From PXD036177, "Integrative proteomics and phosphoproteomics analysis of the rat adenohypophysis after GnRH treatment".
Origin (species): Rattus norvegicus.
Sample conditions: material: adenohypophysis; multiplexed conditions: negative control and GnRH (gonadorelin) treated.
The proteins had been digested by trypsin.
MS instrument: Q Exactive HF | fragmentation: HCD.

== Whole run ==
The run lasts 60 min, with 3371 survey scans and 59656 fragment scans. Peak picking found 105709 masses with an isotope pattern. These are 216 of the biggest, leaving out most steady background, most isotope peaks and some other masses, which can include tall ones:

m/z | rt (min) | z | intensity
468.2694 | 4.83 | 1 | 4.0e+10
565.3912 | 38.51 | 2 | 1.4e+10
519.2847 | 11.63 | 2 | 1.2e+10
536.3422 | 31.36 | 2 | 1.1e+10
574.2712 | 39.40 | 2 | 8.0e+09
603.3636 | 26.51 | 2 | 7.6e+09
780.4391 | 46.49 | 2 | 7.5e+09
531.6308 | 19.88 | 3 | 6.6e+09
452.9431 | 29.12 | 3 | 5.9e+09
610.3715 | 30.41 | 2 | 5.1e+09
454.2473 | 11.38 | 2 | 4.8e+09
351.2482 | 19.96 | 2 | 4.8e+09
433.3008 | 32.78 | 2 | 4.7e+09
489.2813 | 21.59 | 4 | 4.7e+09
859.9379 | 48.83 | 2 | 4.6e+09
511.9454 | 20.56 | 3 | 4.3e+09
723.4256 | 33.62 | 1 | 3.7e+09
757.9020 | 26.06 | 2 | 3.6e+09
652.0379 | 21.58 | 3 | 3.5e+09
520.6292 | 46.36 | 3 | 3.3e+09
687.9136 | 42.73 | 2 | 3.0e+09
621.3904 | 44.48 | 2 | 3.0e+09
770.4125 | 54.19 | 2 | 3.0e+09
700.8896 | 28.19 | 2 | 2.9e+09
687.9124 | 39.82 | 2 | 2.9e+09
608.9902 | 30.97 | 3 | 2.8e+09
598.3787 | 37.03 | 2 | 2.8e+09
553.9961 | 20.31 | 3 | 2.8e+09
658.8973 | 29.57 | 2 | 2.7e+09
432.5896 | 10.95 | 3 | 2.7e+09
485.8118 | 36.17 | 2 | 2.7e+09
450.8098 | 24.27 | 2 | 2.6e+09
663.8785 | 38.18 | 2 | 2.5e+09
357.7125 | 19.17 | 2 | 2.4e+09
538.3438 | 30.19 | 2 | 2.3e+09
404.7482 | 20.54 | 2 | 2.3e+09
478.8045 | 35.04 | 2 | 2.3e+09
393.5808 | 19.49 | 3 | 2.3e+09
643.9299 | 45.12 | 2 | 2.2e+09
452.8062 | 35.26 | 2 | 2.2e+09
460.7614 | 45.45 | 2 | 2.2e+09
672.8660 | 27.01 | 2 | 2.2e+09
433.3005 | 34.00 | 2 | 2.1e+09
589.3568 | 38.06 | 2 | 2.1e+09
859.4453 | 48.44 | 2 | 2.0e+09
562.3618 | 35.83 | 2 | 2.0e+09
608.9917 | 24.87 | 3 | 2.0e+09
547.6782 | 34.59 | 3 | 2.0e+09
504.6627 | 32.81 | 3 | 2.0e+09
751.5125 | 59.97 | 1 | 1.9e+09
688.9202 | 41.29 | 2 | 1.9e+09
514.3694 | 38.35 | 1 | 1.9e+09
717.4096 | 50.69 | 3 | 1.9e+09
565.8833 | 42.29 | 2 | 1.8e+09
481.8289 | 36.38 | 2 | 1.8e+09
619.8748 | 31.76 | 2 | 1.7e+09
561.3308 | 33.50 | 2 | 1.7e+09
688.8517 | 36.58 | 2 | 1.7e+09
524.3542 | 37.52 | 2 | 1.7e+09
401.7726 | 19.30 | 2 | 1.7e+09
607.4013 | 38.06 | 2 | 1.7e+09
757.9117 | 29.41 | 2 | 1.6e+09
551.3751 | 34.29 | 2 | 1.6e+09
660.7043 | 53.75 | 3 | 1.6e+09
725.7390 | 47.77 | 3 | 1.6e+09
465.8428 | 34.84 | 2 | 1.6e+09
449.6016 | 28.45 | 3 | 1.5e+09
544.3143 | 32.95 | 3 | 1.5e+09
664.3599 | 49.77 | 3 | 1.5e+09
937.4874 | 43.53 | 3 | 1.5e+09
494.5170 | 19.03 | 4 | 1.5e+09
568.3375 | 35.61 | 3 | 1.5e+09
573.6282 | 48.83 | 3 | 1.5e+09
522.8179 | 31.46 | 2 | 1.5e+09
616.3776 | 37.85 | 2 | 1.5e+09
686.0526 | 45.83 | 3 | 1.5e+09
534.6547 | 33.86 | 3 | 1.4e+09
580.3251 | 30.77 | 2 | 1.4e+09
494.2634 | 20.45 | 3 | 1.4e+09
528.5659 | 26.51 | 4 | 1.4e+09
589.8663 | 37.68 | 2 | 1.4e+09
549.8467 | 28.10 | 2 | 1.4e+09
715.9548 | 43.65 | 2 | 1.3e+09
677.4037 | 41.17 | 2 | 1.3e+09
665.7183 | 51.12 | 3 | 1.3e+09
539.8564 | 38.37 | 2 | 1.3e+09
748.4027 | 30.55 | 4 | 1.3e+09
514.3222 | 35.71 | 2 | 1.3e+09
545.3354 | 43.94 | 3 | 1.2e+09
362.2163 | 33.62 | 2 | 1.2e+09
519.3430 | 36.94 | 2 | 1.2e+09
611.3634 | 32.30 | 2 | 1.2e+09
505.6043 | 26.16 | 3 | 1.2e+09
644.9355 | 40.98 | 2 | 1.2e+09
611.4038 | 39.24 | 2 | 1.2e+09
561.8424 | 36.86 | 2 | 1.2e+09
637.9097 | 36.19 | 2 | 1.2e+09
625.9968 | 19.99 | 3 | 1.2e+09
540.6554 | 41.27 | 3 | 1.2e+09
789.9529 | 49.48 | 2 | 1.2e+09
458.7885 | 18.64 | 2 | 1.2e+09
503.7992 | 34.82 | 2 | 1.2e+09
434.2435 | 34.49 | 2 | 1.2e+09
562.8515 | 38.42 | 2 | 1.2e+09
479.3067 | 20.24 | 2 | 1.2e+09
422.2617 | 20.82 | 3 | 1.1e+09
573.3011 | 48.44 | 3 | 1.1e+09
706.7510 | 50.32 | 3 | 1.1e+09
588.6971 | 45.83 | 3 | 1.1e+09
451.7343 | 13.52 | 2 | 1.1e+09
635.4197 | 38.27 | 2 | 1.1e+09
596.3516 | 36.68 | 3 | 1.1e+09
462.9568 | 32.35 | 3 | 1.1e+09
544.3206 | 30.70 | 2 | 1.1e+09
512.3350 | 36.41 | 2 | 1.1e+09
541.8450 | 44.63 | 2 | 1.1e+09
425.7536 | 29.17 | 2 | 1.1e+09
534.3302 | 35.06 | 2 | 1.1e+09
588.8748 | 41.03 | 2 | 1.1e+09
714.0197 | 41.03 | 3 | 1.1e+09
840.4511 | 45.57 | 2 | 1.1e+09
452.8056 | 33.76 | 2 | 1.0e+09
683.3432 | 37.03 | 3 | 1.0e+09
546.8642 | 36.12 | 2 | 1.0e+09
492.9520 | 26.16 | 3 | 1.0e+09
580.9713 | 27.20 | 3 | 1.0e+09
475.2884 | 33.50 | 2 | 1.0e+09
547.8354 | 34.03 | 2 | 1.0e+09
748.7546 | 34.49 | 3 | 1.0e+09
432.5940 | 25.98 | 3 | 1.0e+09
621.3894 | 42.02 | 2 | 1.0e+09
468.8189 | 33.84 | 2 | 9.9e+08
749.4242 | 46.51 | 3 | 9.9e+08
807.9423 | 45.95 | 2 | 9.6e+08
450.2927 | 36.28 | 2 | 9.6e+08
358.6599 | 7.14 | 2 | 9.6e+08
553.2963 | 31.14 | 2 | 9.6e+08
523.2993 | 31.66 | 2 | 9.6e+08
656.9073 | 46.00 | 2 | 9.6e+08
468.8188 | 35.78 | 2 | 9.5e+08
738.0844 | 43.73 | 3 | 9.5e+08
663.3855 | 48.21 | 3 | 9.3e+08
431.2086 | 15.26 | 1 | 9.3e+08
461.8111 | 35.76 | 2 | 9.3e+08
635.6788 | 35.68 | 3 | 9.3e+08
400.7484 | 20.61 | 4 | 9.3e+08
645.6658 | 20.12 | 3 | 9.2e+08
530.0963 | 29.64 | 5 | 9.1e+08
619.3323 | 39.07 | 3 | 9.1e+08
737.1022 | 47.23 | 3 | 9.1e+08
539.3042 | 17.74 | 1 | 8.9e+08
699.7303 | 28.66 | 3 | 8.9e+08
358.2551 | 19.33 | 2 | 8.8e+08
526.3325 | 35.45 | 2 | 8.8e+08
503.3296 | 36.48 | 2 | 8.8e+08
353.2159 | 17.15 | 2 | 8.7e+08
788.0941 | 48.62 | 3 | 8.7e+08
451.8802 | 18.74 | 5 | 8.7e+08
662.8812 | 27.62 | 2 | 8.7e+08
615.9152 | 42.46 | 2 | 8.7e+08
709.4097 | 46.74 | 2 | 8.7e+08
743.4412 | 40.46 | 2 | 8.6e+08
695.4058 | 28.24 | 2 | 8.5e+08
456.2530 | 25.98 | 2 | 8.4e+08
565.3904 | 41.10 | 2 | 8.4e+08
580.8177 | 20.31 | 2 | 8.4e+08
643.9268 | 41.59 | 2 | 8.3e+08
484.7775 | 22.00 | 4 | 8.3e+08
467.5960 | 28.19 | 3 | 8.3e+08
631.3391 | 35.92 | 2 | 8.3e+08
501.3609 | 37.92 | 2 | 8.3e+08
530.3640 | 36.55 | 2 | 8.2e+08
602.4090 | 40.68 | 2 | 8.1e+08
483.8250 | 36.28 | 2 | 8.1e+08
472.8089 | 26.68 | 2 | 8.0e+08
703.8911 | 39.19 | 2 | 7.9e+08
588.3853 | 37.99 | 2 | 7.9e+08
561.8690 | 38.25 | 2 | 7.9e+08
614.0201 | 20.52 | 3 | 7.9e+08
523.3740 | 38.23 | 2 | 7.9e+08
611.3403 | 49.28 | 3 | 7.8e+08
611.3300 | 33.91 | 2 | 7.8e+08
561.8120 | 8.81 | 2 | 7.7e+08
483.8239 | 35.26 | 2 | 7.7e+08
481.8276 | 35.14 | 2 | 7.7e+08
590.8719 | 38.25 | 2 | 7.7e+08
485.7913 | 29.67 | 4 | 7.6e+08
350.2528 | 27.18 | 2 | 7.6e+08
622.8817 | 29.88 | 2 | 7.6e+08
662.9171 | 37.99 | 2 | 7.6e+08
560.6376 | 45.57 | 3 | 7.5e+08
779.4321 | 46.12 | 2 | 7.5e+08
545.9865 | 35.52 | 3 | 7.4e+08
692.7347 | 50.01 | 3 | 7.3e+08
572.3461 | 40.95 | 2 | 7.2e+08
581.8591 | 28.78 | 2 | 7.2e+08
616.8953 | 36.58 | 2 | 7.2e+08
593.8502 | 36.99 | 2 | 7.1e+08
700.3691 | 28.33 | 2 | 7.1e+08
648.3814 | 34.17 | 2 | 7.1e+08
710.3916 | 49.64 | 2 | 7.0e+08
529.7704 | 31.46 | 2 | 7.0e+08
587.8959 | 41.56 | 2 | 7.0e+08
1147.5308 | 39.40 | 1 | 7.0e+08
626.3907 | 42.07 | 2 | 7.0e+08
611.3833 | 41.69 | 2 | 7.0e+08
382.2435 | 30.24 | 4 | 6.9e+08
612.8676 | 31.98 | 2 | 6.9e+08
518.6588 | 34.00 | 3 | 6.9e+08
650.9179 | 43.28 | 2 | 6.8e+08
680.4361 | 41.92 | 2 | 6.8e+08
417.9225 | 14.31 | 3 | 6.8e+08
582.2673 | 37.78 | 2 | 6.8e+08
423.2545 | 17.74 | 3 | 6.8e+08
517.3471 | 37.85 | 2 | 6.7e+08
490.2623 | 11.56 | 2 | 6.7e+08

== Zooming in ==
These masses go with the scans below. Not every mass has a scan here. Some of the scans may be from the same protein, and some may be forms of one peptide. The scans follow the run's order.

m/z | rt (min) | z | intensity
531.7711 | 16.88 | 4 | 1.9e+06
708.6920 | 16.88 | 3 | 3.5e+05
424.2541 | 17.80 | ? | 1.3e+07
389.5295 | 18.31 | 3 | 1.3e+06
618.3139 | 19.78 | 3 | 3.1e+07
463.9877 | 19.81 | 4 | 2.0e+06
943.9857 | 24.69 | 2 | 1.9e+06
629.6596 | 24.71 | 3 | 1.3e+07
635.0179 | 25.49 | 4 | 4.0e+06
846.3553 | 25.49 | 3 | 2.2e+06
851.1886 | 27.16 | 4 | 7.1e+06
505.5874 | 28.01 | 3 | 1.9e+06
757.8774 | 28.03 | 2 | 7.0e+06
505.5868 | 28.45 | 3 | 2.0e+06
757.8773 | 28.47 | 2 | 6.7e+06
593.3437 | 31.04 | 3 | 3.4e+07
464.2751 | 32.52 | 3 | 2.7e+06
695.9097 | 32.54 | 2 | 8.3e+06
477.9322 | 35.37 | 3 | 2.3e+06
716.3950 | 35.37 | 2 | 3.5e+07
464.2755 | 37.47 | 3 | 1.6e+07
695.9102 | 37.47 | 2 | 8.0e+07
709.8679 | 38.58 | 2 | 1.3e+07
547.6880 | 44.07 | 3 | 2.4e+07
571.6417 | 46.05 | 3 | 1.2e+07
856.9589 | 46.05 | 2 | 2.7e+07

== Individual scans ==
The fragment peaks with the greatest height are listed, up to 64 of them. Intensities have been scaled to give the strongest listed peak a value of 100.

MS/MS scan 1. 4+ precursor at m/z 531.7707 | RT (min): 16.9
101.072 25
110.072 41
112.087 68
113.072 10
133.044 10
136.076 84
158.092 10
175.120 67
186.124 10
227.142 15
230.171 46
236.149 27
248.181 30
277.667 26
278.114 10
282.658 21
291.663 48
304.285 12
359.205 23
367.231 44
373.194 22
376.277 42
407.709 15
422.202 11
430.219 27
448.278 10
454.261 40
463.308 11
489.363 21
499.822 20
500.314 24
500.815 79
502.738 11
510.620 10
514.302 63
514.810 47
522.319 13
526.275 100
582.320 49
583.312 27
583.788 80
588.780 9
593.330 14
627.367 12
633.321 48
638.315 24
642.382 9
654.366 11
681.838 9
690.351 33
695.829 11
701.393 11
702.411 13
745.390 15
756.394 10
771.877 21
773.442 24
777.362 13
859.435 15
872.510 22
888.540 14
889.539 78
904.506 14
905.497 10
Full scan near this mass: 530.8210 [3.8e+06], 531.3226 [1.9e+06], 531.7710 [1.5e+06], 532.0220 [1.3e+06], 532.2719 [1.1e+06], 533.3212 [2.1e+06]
Best candidate: [TMT6plex]-HSQYNVDGSMEK[TMT6plex]DR
Est. probability: 0.99
Other contenders: none in contention
Protein: Serine/threonine-protein phosphatase PGAM5, mitochondrial (Pgam5, Q562B5)
Labelled peaks: imm. Q at 101.07 | imm. H at 110.07 | imm. R-NH3 at 112.09 | imm. Y at 136.08 | y(1)-NH3 at 158.09 | y(1) at 175.12 | intact tag at 230.17 | internal-YN at 278.11 | b(3)-H2O++ at 282.66 | b(3)++ at 291.66 | b(1) at 367.23 | b(4)++ at 373.19 | b(5)++ at 430.22 | b(2) at 454.26 | y(7)++ at 526.28 | b(3) at 582.32 | y(8)++ at 583.79 | y(9)++ at 633.32 | y(10)-NH3++ at 681.84 | y(10)++ at 690.35 | b(4) at 745.39 | y(11)++ at 771.88 | b(5) at 859.44

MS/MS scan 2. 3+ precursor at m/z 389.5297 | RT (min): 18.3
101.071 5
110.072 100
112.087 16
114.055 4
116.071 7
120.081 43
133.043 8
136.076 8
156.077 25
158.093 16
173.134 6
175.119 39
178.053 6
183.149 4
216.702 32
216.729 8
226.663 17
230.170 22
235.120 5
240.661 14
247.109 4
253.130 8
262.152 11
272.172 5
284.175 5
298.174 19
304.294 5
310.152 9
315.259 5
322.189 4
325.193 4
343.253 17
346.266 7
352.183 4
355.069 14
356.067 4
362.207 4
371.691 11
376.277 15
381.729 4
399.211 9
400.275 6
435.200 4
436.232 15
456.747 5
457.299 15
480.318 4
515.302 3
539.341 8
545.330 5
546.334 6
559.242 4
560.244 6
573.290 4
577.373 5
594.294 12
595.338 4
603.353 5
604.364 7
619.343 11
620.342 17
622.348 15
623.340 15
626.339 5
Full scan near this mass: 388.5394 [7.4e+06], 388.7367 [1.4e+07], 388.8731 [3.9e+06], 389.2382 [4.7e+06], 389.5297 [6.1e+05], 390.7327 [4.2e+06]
Best candidate: [TMT6plex]-C[Carbamidomethyl]FGHNFR
Est. probability: 0.90
Other contenders: none in contention
Protein: Transmembrane protein 62 (Tmem62, A0A8I6A4E5)
Labelled peaks: imm. H at 110.07 | imm. R-NH3 at 112.09 | imm. F at 120.08 | imm. C(cam) at 133.04 | y(1)-NH3 at 158.09 | y(1) at 175.12 | intact tag at 230.17 | y(2) at 322.19 | a(1) at 362.21 | y(3) at 436.23 | y(4) at 573.29 | b(3) at 594.29

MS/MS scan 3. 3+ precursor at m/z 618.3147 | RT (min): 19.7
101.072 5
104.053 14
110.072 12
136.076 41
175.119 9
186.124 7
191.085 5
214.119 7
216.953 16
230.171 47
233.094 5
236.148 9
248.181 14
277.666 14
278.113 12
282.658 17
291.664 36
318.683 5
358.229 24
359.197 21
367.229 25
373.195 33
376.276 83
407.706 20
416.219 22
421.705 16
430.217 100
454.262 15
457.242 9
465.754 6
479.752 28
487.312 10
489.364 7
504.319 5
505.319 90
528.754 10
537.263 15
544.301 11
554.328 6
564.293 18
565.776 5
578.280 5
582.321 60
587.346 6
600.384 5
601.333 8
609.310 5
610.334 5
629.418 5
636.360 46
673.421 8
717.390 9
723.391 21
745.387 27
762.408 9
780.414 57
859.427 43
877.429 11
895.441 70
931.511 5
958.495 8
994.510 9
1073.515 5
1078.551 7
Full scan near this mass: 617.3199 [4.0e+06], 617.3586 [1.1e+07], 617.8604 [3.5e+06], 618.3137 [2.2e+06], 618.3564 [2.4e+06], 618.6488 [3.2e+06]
Against scan 1, the neutral mass is about 271.13 Da lighter. The peaks in common include scan 1's b(1), b(2), b(3), b(3)++, b(4), b(4)++, b(5) and b(5)++.
Best candidate: [TMT6plex]-HSQYNVDGSMEK[TMT6plex]
Est. probability: 0.99
Other contenders: none in contention
Protein: Serine/threonine-protein phosphatase PGAM5, mitochondrial (Pgam5, Q562B5)
Labelled peaks: imm. Q at 101.07 | imm. M at 104.05 | imm. H at 110.07 | imm. Y at 136.08 | internal-NV-CO at 186.12 | internal-NV at 214.12 | intact tag at 230.17 | internal-YN at 278.11 | b(3)-H2O++ at 282.66 | b(3)++ at 291.66 | y(3)++ at 318.68 | b(1) at 367.23 | b(4)++ at 373.20 | y(1) at 376.28 | b(5)-NH3++ at 421.71 | b(5)++ at 430.22 | b(2) at 454.26 | b(6)++ at 479.75 | y(2)-H2O at 487.31 | y(2) at 505.32 | b(7)-NH3++ at 528.75 | b(7)++ at 537.26 | a(3) at 554.33 | b(8)++ at 565.78 | b(3) at 582.32 | y(3) at 636.36 | a(4) at 717.39 | y(4) at 723.39 | b(4) at 745.39 | y(5)-H2O at 762.41 | y(5) at 780.41 | b(5) at 859.43 | y(6)-H2O at 877.43 | y(6) at 895.44 | b(6) at 958.50 | y(7) at 994.51 | b(7) at 1073.52

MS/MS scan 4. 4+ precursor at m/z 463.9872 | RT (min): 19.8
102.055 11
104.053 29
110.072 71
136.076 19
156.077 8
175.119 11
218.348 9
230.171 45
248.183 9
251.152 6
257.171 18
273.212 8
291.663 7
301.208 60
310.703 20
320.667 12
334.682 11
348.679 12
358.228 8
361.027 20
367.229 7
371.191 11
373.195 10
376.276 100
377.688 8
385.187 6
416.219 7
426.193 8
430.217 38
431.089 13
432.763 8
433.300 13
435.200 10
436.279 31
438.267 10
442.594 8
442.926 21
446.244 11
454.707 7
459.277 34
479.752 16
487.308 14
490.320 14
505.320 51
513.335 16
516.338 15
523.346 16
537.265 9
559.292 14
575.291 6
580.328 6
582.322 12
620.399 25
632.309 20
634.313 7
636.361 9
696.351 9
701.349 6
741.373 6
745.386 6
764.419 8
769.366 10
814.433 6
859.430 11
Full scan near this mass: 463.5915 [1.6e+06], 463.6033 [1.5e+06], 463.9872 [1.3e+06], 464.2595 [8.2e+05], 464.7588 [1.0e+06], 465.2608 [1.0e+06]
Same neutral mass as scan 3, in a different charge state and at about the same time. The peaks in common include scan 3's b(4)++, b(5), b(5)++, b(6)++, b(7)++, y(1), y(2) and y(3).
Best candidate: [TMT6plex]-HSQYNVDGSMEK[TMT6plex]
Est. probability: 0.99
Other contenders: none in contention
Protein: Serine/threonine-protein phosphatase PGAM5, mitochondrial (Pgam5, Q562B5)
Labelled peaks: imm. E at 102.06 | imm. M at 104.05 | imm. H at 110.07 | imm. Y at 136.08 | intact tag at 230.17 | b(3)++ at 291.66 | b(1) at 367.23 | b(4)++ at 373.20 | y(1) at 376.28 | b(5)++ at 430.22 | b(6)++ at 479.75 | y(2)-H2O at 487.31 | y(2) at 505.32 | b(7)++ at 537.27 | b(3) at 582.32 | y(3) at 636.36 | b(4) at 745.39 | b(5) at 859.43

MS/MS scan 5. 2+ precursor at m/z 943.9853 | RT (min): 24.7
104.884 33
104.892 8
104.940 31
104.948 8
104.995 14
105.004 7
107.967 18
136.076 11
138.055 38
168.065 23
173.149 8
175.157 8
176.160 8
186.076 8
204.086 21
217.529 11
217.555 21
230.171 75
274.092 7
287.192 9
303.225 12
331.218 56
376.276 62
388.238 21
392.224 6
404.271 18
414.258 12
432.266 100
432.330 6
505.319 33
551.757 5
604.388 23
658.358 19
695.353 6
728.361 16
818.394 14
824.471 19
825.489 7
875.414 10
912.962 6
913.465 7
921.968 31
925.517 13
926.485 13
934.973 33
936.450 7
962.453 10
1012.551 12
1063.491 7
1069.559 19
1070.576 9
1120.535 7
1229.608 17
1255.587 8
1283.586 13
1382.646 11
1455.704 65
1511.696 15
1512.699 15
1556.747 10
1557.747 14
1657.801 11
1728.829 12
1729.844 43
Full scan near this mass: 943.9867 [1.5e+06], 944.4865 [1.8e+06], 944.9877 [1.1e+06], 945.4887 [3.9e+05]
Best candidate: [TMT6plex]-TTPEC[Carbamidomethyl]GSTGYVEK[TMT6plex]
Est. probability: 0.99
Other contenders: none in contention
Protein: Protein JTB (Jtb, O88823)
Labelled peaks: imm. Y at 136.08 | intact tag at 230.17 | a(1) at 303.23 | b(1) at 331.22 | y(1) at 376.28 | a(2) at 404.27 | b(2)-H2O at 414.26 | b(2) at 432.27 | y(2) at 505.32 | y(3) at 604.39 | b(4) at 658.36 | y(11)++ at 728.36 | b(5) at 818.39 | y(5) at 824.47 | b(6) at 875.41 | y(6) at 925.52 | precursor-H2O++ at 934.97 | b(7) at 962.45 | y(7) at 1012.55 | b(8) at 1063.49 | y(9) at 1229.61 | a(10) at 1255.59 | b(10) at 1283.59 | b(11) at 1382.65 | y(11) at 1455.70 | b(12) at 1511.70 | b(12) 13C at 1512.70 | y(12) at 1556.75 | y(12) 13C at 1557.75

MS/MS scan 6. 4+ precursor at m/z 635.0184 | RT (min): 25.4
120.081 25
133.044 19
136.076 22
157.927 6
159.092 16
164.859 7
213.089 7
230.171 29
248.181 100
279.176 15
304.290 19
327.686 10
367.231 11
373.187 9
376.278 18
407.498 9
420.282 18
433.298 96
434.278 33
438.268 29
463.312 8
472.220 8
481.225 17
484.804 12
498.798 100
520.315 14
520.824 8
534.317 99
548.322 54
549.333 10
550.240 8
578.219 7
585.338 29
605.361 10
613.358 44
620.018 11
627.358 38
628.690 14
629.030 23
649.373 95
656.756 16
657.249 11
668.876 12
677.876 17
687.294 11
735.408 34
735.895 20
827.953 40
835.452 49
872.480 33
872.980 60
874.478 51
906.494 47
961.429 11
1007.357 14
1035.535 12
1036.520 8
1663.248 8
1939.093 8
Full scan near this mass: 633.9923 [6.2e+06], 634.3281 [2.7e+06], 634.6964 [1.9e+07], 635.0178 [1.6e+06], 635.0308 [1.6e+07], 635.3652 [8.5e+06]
Best candidate: [TMT6plex]-HAFC[Carbamidomethyl]TDYTTGFC[Carbamidomethyl]C[Carbamidomethyl]HC[Carbamidomethyl]QSR
Est. probability: 0.90
Other contenders: none in contention
Protein: Nidogen-2 (Nid2, B5DFC9)
Labelled peaks: imm. F at 120.08 | imm. C(cam) at 133.04 | imm. Y at 136.08 | intact tag at 230.17 | b(1) at 367.23 | b(4)++ at 373.19 | b(2) at 438.27 | b(6)-H2O++ at 472.22 | b(6)++ at 481.23 | y(4) at 550.24 | b(3) at 585.34 | y(10)++ at 656.76 | y(5) at 687.29 | b(6) at 961.43 | y(7) at 1007.36

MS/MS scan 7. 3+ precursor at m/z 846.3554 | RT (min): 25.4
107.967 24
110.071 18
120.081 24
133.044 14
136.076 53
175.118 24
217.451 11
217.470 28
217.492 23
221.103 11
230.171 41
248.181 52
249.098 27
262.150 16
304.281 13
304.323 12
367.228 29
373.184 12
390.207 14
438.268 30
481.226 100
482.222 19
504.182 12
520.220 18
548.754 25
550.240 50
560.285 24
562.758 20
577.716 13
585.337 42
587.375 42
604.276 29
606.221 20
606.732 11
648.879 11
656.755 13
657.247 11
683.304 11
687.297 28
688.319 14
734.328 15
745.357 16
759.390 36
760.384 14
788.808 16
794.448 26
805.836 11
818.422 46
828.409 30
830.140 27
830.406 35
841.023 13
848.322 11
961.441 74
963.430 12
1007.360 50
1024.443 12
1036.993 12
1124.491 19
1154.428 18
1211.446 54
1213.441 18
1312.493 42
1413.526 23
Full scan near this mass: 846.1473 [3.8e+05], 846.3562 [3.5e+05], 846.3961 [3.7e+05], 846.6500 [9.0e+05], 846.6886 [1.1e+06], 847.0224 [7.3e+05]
The same neutral mass as scan 6, at another charge and at about the same time. Recurring here: scan 6's b(3), b(4)++, b(6), b(6)++, y(4), y(5), y(7) and y(10)++.
Best candidate: [TMT6plex]-HAFC[Carbamidomethyl]TDYTTGFC[Carbamidomethyl]C[Carbamidomethyl]HC[Carbamidomethyl]QSR
Est. probability: 0.99
Other contenders: none in contention
Protein: Nidogen-2 (Nid2, B5DFC9)
Labelled peaks: imm. H at 110.07 | imm. F at 120.08 | imm. C(cam) at 133.04 | imm. Y at 136.08 | y(1) at 175.12 | intact tag at 230.17 | y(2) at 262.15 | b(1) at 367.23 | b(4)++ at 373.18 | y(3) at 390.21 | b(2) at 438.27 | b(6)++ at 481.23 | y(7)++ at 504.18 | y(4) at 550.24 | b(7)++ at 562.76 | y(8)++ at 577.72 | b(3) at 585.34 | b(8)-H2O++ at 604.28 | y(9)++ at 606.22 | y(10)++ at 656.76 | b(10)-H2O++ at 683.30 | y(5) at 687.30 | b(4) at 745.36 | y(12)++ at 788.81 | b(5)-H2O at 828.41 | b(6) at 961.44 | y(7) at 1007.36 | b(7) at 1124.49 | y(8) at 1154.43 | y(9) at 1211.45 | y(10) at 1312.49 | y(11) at 1413.53

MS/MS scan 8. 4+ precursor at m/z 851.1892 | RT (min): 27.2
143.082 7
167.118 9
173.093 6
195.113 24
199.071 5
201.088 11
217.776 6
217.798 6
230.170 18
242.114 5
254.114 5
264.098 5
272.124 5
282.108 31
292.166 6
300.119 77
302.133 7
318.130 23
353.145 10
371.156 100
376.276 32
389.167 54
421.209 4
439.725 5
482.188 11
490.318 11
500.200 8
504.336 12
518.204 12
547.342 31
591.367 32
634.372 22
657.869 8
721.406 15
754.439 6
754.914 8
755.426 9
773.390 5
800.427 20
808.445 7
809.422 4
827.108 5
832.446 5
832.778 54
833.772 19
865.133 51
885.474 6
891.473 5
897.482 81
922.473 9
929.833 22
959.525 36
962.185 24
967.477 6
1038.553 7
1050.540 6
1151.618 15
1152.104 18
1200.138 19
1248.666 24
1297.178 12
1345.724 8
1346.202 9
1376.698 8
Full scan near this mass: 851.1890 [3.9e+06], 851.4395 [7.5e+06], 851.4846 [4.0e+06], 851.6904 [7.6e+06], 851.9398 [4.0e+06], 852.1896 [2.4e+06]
Best candidate: [Acetyl]-SSTAEPPPPPPPESAPSK[TMT6plex]PSAAGAGGSSSGNK[TMT6plex]
Est. probability: 0.99
Other contenders: none in contention
Protein: SWI/SNF related, matrix associated, actin dependent regulator of chromatin, subfamily a, member 5 (Smarca5, A0A8I5ZQQ5)
Labelled peaks: internal-AA at 143.08 | internal-PP-CO at 167.12 | internal-TA at 173.09 | internal-PP at 195.11 | b(2)-H2O at 199.07 | internal-AE at 201.09 | intact tag at 230.17 | internal-PPP at 292.17 | b(3)-H2O at 300.12 | internal-TAE at 302.13 | b(3) at 318.13 | b(4)-H2O at 371.16 | y(1) at 376.28 | b(4) at 389.17 | internal-EPPP at 421.21 | y(2) at 490.32 | b(5)-H2O at 500.20 | b(5) at 518.20 | y(3) at 547.34 | y(4) at 634.37 | y(5) at 721.41 | y(22)+++ at 800.43 | y(6) at 808.45 | y(23)+++ at 832.78 | y(24)+++ at 865.13 | y(25)+++ at 897.48 | y(8) at 922.47 | y(26)+++ at 929.83 | y(17)++ at 959.53 | y(27)+++ at 962.19 | y(19)++ at 1038.55 | y(10) at 1050.54 | y(21)++ at 1151.62 | y(22)++ at 1200.14 | y(23)++ at 1248.67 | y(24)++ at 1297.18 | y(25)++ at 1345.72 | y(14) at 1376.70

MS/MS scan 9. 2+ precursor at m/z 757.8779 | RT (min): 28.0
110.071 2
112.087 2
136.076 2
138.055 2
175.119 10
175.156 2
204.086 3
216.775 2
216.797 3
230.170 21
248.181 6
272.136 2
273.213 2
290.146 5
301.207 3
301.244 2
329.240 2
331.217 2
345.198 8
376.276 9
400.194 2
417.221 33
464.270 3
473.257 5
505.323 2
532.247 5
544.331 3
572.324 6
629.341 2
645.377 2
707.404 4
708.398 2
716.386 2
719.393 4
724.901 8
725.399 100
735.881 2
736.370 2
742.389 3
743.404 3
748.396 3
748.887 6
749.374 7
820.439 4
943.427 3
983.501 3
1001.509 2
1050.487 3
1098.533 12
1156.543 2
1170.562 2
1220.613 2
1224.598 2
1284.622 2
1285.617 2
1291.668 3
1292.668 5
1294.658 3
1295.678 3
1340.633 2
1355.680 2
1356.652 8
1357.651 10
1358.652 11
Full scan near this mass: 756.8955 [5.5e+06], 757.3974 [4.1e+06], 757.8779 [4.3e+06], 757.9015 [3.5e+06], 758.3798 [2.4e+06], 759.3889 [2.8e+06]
Best candidate: [TMT6plex]-DQVFTYN[Deamidated]GANR
Est. probability: 0.99
Other contenders: none in contention
Protein: Nidogen-2 (Nid2, B5DFC9)
Labelled peaks: imm. R-NH3 at 112.09 | imm. Y at 136.08 | y(1) at 175.12 | intact tag at 230.17 | y(2)-NH3 at 272.14 | b(1) at 345.20 | y(4)-NH3 at 400.19 | y(4) at 417.22 | b(2) at 473.26 | y(5) at 532.25 | a(3) at 544.33 | b(3) at 572.32 | b(4) at 719.39 | b(5) at 820.44 | y(8) at 943.43 | b(6) at 983.50 | b(7) at 1098.53 | y(10) at 1170.56 | b(10) at 1340.63

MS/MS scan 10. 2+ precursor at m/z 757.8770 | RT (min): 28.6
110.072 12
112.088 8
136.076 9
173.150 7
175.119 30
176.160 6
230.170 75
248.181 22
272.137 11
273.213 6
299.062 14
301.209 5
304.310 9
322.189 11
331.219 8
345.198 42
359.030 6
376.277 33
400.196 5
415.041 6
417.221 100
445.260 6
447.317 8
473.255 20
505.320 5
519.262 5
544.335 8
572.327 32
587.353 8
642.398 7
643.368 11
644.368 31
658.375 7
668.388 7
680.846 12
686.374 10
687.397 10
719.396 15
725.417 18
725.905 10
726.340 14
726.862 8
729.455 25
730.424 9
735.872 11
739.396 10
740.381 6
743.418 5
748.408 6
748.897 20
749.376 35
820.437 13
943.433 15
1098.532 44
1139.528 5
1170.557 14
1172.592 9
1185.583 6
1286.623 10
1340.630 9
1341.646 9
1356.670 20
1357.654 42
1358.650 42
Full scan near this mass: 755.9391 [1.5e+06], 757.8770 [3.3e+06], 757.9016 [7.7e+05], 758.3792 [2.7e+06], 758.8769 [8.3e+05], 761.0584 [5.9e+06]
The same precursor as scan 9. The peaks in common include that scan's b(4), b(5), b(7), b(10), y(1), y(4), y(8) and y(10).
Best candidate: [TMT6plex]-DQVFTYN[Deamidated]GANR
Est. probability: 0.99
Other contenders: none in contention
Protein: Nidogen-2 (Nid2, B5DFC9)
Labelled peaks: imm. R-NH3 at 112.09 | imm. Y at 136.08 | y(1) at 175.12 | intact tag at 230.17 | y(2)-NH3 at 272.14 | b(1) at 345.20 | y(4)-NH3 at 400.20 | y(4) at 417.22 | a(2) at 445.26 | b(2) at 473.26 | a(3) at 544.34 | b(3) at 572.33 | b(4) at 719.40 | b(5) at 820.44 | y(8) at 943.43 | b(7) at 1098.53 | y(10) at 1170.56 | b(10) at 1340.63

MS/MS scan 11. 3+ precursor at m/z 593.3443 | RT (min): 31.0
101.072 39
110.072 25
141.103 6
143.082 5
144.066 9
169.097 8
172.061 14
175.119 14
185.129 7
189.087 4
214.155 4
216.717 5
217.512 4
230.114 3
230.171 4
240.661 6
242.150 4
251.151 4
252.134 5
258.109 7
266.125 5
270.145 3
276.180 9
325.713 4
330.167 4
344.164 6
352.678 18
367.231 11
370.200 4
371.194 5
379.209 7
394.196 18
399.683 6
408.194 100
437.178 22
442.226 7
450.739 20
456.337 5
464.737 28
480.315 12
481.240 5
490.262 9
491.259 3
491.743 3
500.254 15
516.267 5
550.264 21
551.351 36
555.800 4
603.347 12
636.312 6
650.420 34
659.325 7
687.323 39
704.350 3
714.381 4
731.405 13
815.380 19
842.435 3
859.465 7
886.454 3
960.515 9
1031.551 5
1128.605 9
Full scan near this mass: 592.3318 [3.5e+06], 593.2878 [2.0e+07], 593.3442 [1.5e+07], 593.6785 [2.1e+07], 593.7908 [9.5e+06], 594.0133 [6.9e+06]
Best candidate: [TMT6plex]-HLAVPATQQLTVDR
Est. probability: 0.99
Other contenders: none in contention
Protein: Nidogen-2 (Nid2, B5DFC9)
Labelled peaks: imm. Q at 101.07 | imm. H at 110.07 | y(1) at 175.12 | intact tag at 230.17 | b(2)++ at 240.66 | internal-PAT-H2O at 252.13 | internal-PAT at 270.15 | b(3)++ at 276.18 | b(4)++ at 325.71 | b(1) at 367.23 | b(2) at 480.32 | y(4) at 490.26 | b(3) at 551.35 | y(10)-H2O++ at 555.80 | y(5) at 603.35 | b(4) at 650.42 | y(6)-NH3 at 714.38 | y(6) at 731.41 | y(7)-NH3 at 842.44 | y(7) at 859.47 | y(8) at 960.52 | y(9) at 1031.55 | y(10) at 1128.61

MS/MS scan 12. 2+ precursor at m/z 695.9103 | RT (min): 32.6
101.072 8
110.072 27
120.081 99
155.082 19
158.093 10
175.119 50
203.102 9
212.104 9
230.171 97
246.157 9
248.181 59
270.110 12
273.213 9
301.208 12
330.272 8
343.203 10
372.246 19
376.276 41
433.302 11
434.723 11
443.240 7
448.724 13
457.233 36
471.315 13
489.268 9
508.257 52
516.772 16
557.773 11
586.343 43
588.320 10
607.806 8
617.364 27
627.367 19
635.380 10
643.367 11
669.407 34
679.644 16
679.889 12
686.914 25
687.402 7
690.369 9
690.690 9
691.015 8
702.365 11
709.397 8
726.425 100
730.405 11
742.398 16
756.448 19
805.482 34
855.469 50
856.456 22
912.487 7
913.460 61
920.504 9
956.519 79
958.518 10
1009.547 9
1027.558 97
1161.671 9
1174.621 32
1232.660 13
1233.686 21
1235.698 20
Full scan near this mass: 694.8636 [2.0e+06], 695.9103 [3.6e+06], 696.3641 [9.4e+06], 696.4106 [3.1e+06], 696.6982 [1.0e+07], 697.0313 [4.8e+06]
Best candidate: [TMT6plex]-AGLDGSERK[TMT6plex]
Est. probability: 0.90
Other contenders: none in contention
Protein: Nidogen-2 (Nid2, B5DFC9)
Labelled peaks: intact tag at 230.17 | a(1) at 273.21 | b(1) at 301.21 | y(1) at 376.28 | b(3) at 471.32 | b(4) at 586.34 | b(5) at 643.37 | precursor-H2O++ at 686.91 | precursor-NH3++ at 687.40 | b(6) at 730.41 | y(5) at 805.48 | y(6) at 920.50

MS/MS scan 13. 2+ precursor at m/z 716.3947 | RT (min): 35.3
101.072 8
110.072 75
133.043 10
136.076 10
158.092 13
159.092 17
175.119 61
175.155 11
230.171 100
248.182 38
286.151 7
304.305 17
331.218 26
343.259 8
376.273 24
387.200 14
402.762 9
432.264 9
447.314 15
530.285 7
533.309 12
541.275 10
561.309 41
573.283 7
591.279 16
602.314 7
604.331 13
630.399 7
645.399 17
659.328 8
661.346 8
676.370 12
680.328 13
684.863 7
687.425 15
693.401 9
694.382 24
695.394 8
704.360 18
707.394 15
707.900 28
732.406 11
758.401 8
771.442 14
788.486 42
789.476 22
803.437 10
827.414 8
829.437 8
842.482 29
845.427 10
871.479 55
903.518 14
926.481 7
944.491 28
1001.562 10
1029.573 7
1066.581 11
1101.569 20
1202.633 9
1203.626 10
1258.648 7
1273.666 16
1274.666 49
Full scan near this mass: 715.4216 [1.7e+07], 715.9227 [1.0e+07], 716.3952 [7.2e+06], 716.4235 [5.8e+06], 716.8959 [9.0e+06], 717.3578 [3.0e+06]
Best candidate: [TMT6plex]-TTEPLAWTGAR
Est. probability: 0.99
Other contenders: none in contention
Protein: Serine/threonine-protein phosphatase PGAM5, mitochondrial (Pgam5, Q562B5)
Labelled peaks: y(1)-NH3 at 158.09 | imm. W at 159.09 | y(1) at 175.12 | intact tag at 230.17 | y(3)-NH3 at 286.15 | b(1) at 331.22 | y(4)-NH3 at 387.20 | b(2) at 432.26 | a(3) at 533.31 | b(3) at 561.31 | y(5)-NH3 at 573.28 | y(6) at 661.35 | precursor-H2O++ at 707.39 | b(5) at 771.44 | b(6) at 842.48 | y(8) at 871.48 | y(10) at 1101.57

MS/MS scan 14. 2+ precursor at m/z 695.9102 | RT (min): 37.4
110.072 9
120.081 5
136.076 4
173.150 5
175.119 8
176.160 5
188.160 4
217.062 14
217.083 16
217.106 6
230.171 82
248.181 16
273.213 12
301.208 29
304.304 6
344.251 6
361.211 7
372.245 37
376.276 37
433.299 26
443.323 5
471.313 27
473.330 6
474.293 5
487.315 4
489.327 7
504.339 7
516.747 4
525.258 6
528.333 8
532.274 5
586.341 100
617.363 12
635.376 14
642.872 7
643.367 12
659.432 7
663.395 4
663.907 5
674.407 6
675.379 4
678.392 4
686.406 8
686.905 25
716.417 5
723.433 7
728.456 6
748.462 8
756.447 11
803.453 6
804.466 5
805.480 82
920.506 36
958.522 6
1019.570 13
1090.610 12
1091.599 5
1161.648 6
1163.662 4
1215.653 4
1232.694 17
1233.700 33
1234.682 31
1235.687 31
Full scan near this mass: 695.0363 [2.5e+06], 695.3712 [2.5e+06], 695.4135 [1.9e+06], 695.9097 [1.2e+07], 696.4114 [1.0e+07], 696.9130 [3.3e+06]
The same precursor as scan 12, but 5 min later. The peaks in common include scan 12's b(1), b(3), b(4), b(5), y(1), y(5) and y(6).
Best candidate: [TMT6plex]-AGLDGSERK[TMT6plex]
Est. probability: 0.90
Other contenders: none in contention
Protein: Nidogen-2 (Nid2, B5DFC9)
Labelled peaks: internal-SE at 217.08 | intact tag at 230.17 | a(1) at 273.21 | b(1) at 301.21 | y(1) at 376.28 | a(3) at 443.32 | b(3) at 471.31 | b(4) at 586.34 | b(5) at 643.37 | precursor-H2O++ at 686.91 | y(4) at 748.46 | y(5) at 805.48 | y(6) at 920.51 | y(8) at 1090.61

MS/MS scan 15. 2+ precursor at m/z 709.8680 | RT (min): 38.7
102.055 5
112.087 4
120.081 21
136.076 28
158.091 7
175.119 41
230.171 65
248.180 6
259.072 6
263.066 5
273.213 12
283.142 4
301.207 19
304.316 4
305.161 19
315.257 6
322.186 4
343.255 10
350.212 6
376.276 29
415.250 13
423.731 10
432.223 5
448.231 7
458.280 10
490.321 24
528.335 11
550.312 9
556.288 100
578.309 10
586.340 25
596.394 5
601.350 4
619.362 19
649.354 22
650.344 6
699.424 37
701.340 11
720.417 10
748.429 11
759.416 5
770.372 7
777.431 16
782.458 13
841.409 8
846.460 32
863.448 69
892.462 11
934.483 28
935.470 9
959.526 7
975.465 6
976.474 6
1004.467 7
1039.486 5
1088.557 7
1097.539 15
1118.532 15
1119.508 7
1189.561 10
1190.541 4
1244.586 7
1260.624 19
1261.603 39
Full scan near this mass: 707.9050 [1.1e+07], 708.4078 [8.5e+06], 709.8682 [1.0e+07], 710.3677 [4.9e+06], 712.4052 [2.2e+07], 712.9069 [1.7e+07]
Best candidate: [TMT6plex]-ANYAVDAYFR
Est. probability: 0.99
Other contenders: none in contention
Protein: SWI/SNF related, matrix associated, actin dependent regulator of chromatin, subfamily a, member 5 (Smarca5, A0A8I5ZQQ5)
Labelled peaks: imm. R-NH3 at 112.09 | imm. F at 120.08 | imm. Y at 136.08 | y(1)-NH3 at 158.09 | y(1) at 175.12 | intact tag at 230.17 | a(1) at 273.21 | b(1) at 301.21 | y(2)-NH3 at 305.16 | y(2) at 322.19 | b(2) at 415.25 | a(3) at 550.31 | y(4) at 556.29 | b(3) at 578.31 | b(4) at 649.35 | precursor-NH3++ at 701.34 | b(5) at 748.43 | y(6) at 770.37 | y(7) at 841.41 | b(6) at 863.45 | b(7) at 934.48 | y(8) at 1004.47 | b(8) at 1097.54 | y(9) at 1118.53

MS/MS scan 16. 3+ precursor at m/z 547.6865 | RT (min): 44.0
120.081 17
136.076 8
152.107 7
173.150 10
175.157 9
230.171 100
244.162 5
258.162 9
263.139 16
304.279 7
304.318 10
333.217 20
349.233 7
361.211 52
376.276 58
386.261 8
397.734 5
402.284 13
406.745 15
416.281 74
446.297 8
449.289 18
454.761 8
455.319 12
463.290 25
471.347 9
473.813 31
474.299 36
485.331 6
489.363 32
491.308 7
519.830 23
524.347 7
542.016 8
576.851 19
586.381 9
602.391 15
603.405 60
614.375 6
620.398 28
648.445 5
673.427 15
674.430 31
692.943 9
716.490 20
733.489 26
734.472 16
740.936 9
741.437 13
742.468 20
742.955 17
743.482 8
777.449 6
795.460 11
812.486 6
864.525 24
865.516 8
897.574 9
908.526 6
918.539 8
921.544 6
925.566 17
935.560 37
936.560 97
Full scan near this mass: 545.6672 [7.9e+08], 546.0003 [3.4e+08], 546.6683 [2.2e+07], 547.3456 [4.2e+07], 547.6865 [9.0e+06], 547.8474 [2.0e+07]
Best candidate: [TMT6plex]-REPLSLINLK[TMT6plex]
Est. probability: 0.99
Other contenders: none in contention
Protein: Serine/threonine-protein phosphatase PGAM5, mitochondrial (Pgam5, Q562B5)
Labelled peaks: intact tag at 230.17 | b(2)++ at 258.16 | y(1) at 376.28 | b(5)++ at 406.75 | b(6)++ at 463.29 | y(2)-H2O at 471.35 | y(2) at 489.36 | b(7)++ at 519.83 | internal-PLSLI at 524.35 | precursor-NH3+++ at 542.02 | b(8)++ at 576.85 | y(3)-NH3 at 586.38 | y(3) at 603.41 | y(4) at 716.49 | b(5)-NH3 at 795.46 | b(5) at 812.49 | a(6) at 897.57 | b(6) at 925.57

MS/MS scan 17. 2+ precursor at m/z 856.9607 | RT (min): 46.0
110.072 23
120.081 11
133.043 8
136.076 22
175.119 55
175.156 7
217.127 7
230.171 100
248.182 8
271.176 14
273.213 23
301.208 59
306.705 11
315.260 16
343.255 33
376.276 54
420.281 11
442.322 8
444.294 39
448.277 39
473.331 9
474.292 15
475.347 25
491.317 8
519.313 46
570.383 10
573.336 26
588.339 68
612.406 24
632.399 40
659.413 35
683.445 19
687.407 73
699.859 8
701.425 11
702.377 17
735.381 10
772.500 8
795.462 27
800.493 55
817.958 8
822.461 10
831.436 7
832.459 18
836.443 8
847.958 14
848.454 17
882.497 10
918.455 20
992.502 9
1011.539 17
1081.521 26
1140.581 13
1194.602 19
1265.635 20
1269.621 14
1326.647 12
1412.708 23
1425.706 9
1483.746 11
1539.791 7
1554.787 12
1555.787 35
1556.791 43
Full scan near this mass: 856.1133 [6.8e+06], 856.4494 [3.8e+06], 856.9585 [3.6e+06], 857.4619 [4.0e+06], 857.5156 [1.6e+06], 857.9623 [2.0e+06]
Best candidate: [TMT6plex]-AFALYSEEEGVLR
Est. probability: 0.99
Other contenders: none in contention
Protein: Nidogen-2 (Nid2, B5DFC9)
Labelled peaks: imm. F at 120.08 | imm. Y at 136.08 | y(1) at 175.12 | intact tag at 230.17 | y(2)-NH3 at 271.18 | a(1) at 273.21 | b(1) at 301.21 | a(2) at 420.28 | y(4) at 444.29 | b(2) at 448.28 | a(3) at 491.32 | b(3) at 519.31 | y(5) at 573.34 | b(4) at 632.40 | y(6) at 702.38 | b(5) at 795.46 | precursor-H2O++ at 847.96 | precursor-H2O++ 13C at 848.45 | b(6) at 882.50 | y(8) at 918.46 | b(7) at 1011.54 | y(9) at 1081.52 | b(8) at 1140.58 | y(10) at 1194.60 | y(11) at 1265.64 | b(9) at 1269.62 | b(10) at 1326.65 | y(12) at 1412.71 | b(11) at 1425.71

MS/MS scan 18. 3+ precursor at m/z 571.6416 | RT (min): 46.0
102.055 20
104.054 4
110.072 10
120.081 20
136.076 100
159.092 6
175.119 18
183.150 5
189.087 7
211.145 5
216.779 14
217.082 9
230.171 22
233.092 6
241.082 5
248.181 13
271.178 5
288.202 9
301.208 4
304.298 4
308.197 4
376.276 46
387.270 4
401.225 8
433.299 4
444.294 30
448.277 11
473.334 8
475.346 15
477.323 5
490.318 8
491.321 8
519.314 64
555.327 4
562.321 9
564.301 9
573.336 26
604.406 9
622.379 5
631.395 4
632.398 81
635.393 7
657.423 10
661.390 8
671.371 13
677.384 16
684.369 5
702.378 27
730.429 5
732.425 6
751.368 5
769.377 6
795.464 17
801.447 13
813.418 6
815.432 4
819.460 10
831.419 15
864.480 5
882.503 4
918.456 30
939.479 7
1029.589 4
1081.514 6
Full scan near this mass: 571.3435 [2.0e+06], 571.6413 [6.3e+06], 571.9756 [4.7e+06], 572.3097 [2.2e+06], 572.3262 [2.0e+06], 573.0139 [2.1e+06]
Same neutral mass as scan 17, in a different charge state and at about the same time. The peaks in common include that scan's b(5), b(6), y(1), y(4), y(5), y(6), y(8) and y(9).
Best candidate: [TMT6plex]-AFALYSEEEGVLR
Est. probability: 0.99
Other contenders: none in contention
Protein: Nidogen-2 (Nid2, B5DFC9)
Labelled peaks: imm. E at 102.06 | imm. F at 120.08 | imm. Y at 136.08 | y(1) at 175.12 | internal-SE-CO at 189.09 | internal-SE at 217.08 | intact tag at 230.17 | y(2)-NH3 at 271.18 | y(2) at 288.20 | b(1) at 301.21 | y(3) at 387.27 | y(4) at 444.29 | b(2) at 448.28 | a(3) at 491.32 | b(3) at 519.31 | y(5)-H2O at 555.33 | y(5) at 573.34 | a(4) at 604.41 | b(4) at 632.40 | y(6)-H2O at 684.37 | y(6) at 702.38 | b(5) at 795.46 | y(7)-H2O at 813.42 | y(7) at 831.42 | b(6)-H2O at 864.48 | b(6) at 882.50 | y(8) at 918.46 | y(9) at 1081.51

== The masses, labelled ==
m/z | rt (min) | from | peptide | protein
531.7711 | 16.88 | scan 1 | [TMT6plex]-HSQYNVDGSMEK[TMT6plex]DR | Pgam5
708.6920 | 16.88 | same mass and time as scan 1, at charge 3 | [TMT6plex]-HSQYNVDGSMEK[TMT6plex]DR | Pgam5
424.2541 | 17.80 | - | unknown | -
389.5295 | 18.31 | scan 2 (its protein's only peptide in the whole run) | [TMT6plex]-C[Carbamidomethyl]FGHNFR | Tmem62 (rests on one peptide)
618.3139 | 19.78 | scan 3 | [TMT6plex]-HSQYNVDGSMEK[TMT6plex] | Pgam5
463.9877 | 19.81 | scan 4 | [TMT6plex]-HSQYNVDGSMEK[TMT6plex] | Pgam5
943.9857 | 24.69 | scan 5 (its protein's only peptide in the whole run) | [TMT6plex]-TTPEC[Carbamidomethyl]GSTGYVEK[TMT6plex] | Jtb (rests on one peptide)
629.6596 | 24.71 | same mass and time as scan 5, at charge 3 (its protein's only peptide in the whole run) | [TMT6plex]-TTPEC[Carbamidomethyl]GSTGYVEK[TMT6plex] | Jtb (rests on one peptide)
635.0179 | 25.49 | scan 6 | [TMT6plex]-HAFC[Carbamidomethyl]TDYTTGFC[Carbamidomethyl]C[Carbamidomethyl]HC[Carbamidomethyl]QSR | Nid2
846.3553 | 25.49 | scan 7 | [TMT6plex]-HAFC[Carbamidomethyl]TDYTTGFC[Carbamidomethyl]C[Carbamidomethyl]HC[Carbamidomethyl]QSR | Nid2
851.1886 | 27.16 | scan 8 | [Acetyl]-SSTAEPPPPPPPESAPSK[TMT6plex]PSAAGAGGSSSGNK[TMT6plex] | Smarca5
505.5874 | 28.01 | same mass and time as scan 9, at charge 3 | [TMT6plex]-DQVFTYN[Deamidated]GANR | Nid2
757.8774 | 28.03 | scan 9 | [TMT6plex]-DQVFTYN[Deamidated]GANR | Nid2
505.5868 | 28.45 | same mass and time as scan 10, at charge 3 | [TMT6plex]-DQVFTYN[Deamidated]GANR | Nid2
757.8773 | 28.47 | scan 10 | [TMT6plex]-DQVFTYN[Deamidated]GANR | Nid2
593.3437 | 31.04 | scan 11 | [TMT6plex]-HLAVPATQQLTVDR | Nid2
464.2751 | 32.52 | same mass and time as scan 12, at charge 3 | [TMT6plex]-AGLDGSERK[TMT6plex] | Nid2
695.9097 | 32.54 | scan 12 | [TMT6plex]-AGLDGSERK[TMT6plex] | Nid2
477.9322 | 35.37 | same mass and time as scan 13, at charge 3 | [TMT6plex]-TTEPLAWTGAR | Pgam5
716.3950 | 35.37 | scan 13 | [TMT6plex]-TTEPLAWTGAR | Pgam5
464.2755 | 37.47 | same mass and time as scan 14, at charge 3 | [TMT6plex]-AGLDGSERK[TMT6plex] | Nid2
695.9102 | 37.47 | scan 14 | [TMT6plex]-AGLDGSERK[TMT6plex] | Nid2
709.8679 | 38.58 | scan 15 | [TMT6plex]-ANYAVDAYFR | Smarca5
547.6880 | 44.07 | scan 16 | [TMT6plex]-REPLSLINLK[TMT6plex] | Pgam5
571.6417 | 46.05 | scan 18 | [TMT6plex]-AFALYSEEEGVLR | Nid2
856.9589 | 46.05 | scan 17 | [TMT6plex]-AFALYSEEEGVLR | Nid2

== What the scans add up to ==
- Scans 1, 3, 4, 13 and 16: 4 peptides of Serine/threonine-protein phosphatase PGAM5, mitochondrial (Pgam5, Q562B5). These scans cover residues 41-51, 64-73 and 104-117 of its 288 residues.
- Scans 6, 7, 9, 10, 11, 12, 14, 17 and 18: 5 peptides of Nidogen-2 (Nid2, B5DFC9). These scans cover residues 491-501, 514-531, 731-757 and 1234-1242 of its 1396 residues.
- Scans 8 and 15: 2 peptides of SWI/SNF related, matrix associated, actin dependent regulator of chromatin, subfamily a, member 5 (Smarca5, A0A8I5ZQQ5). These scans cover residues 2-33 and 739-748 of its 1051 residues.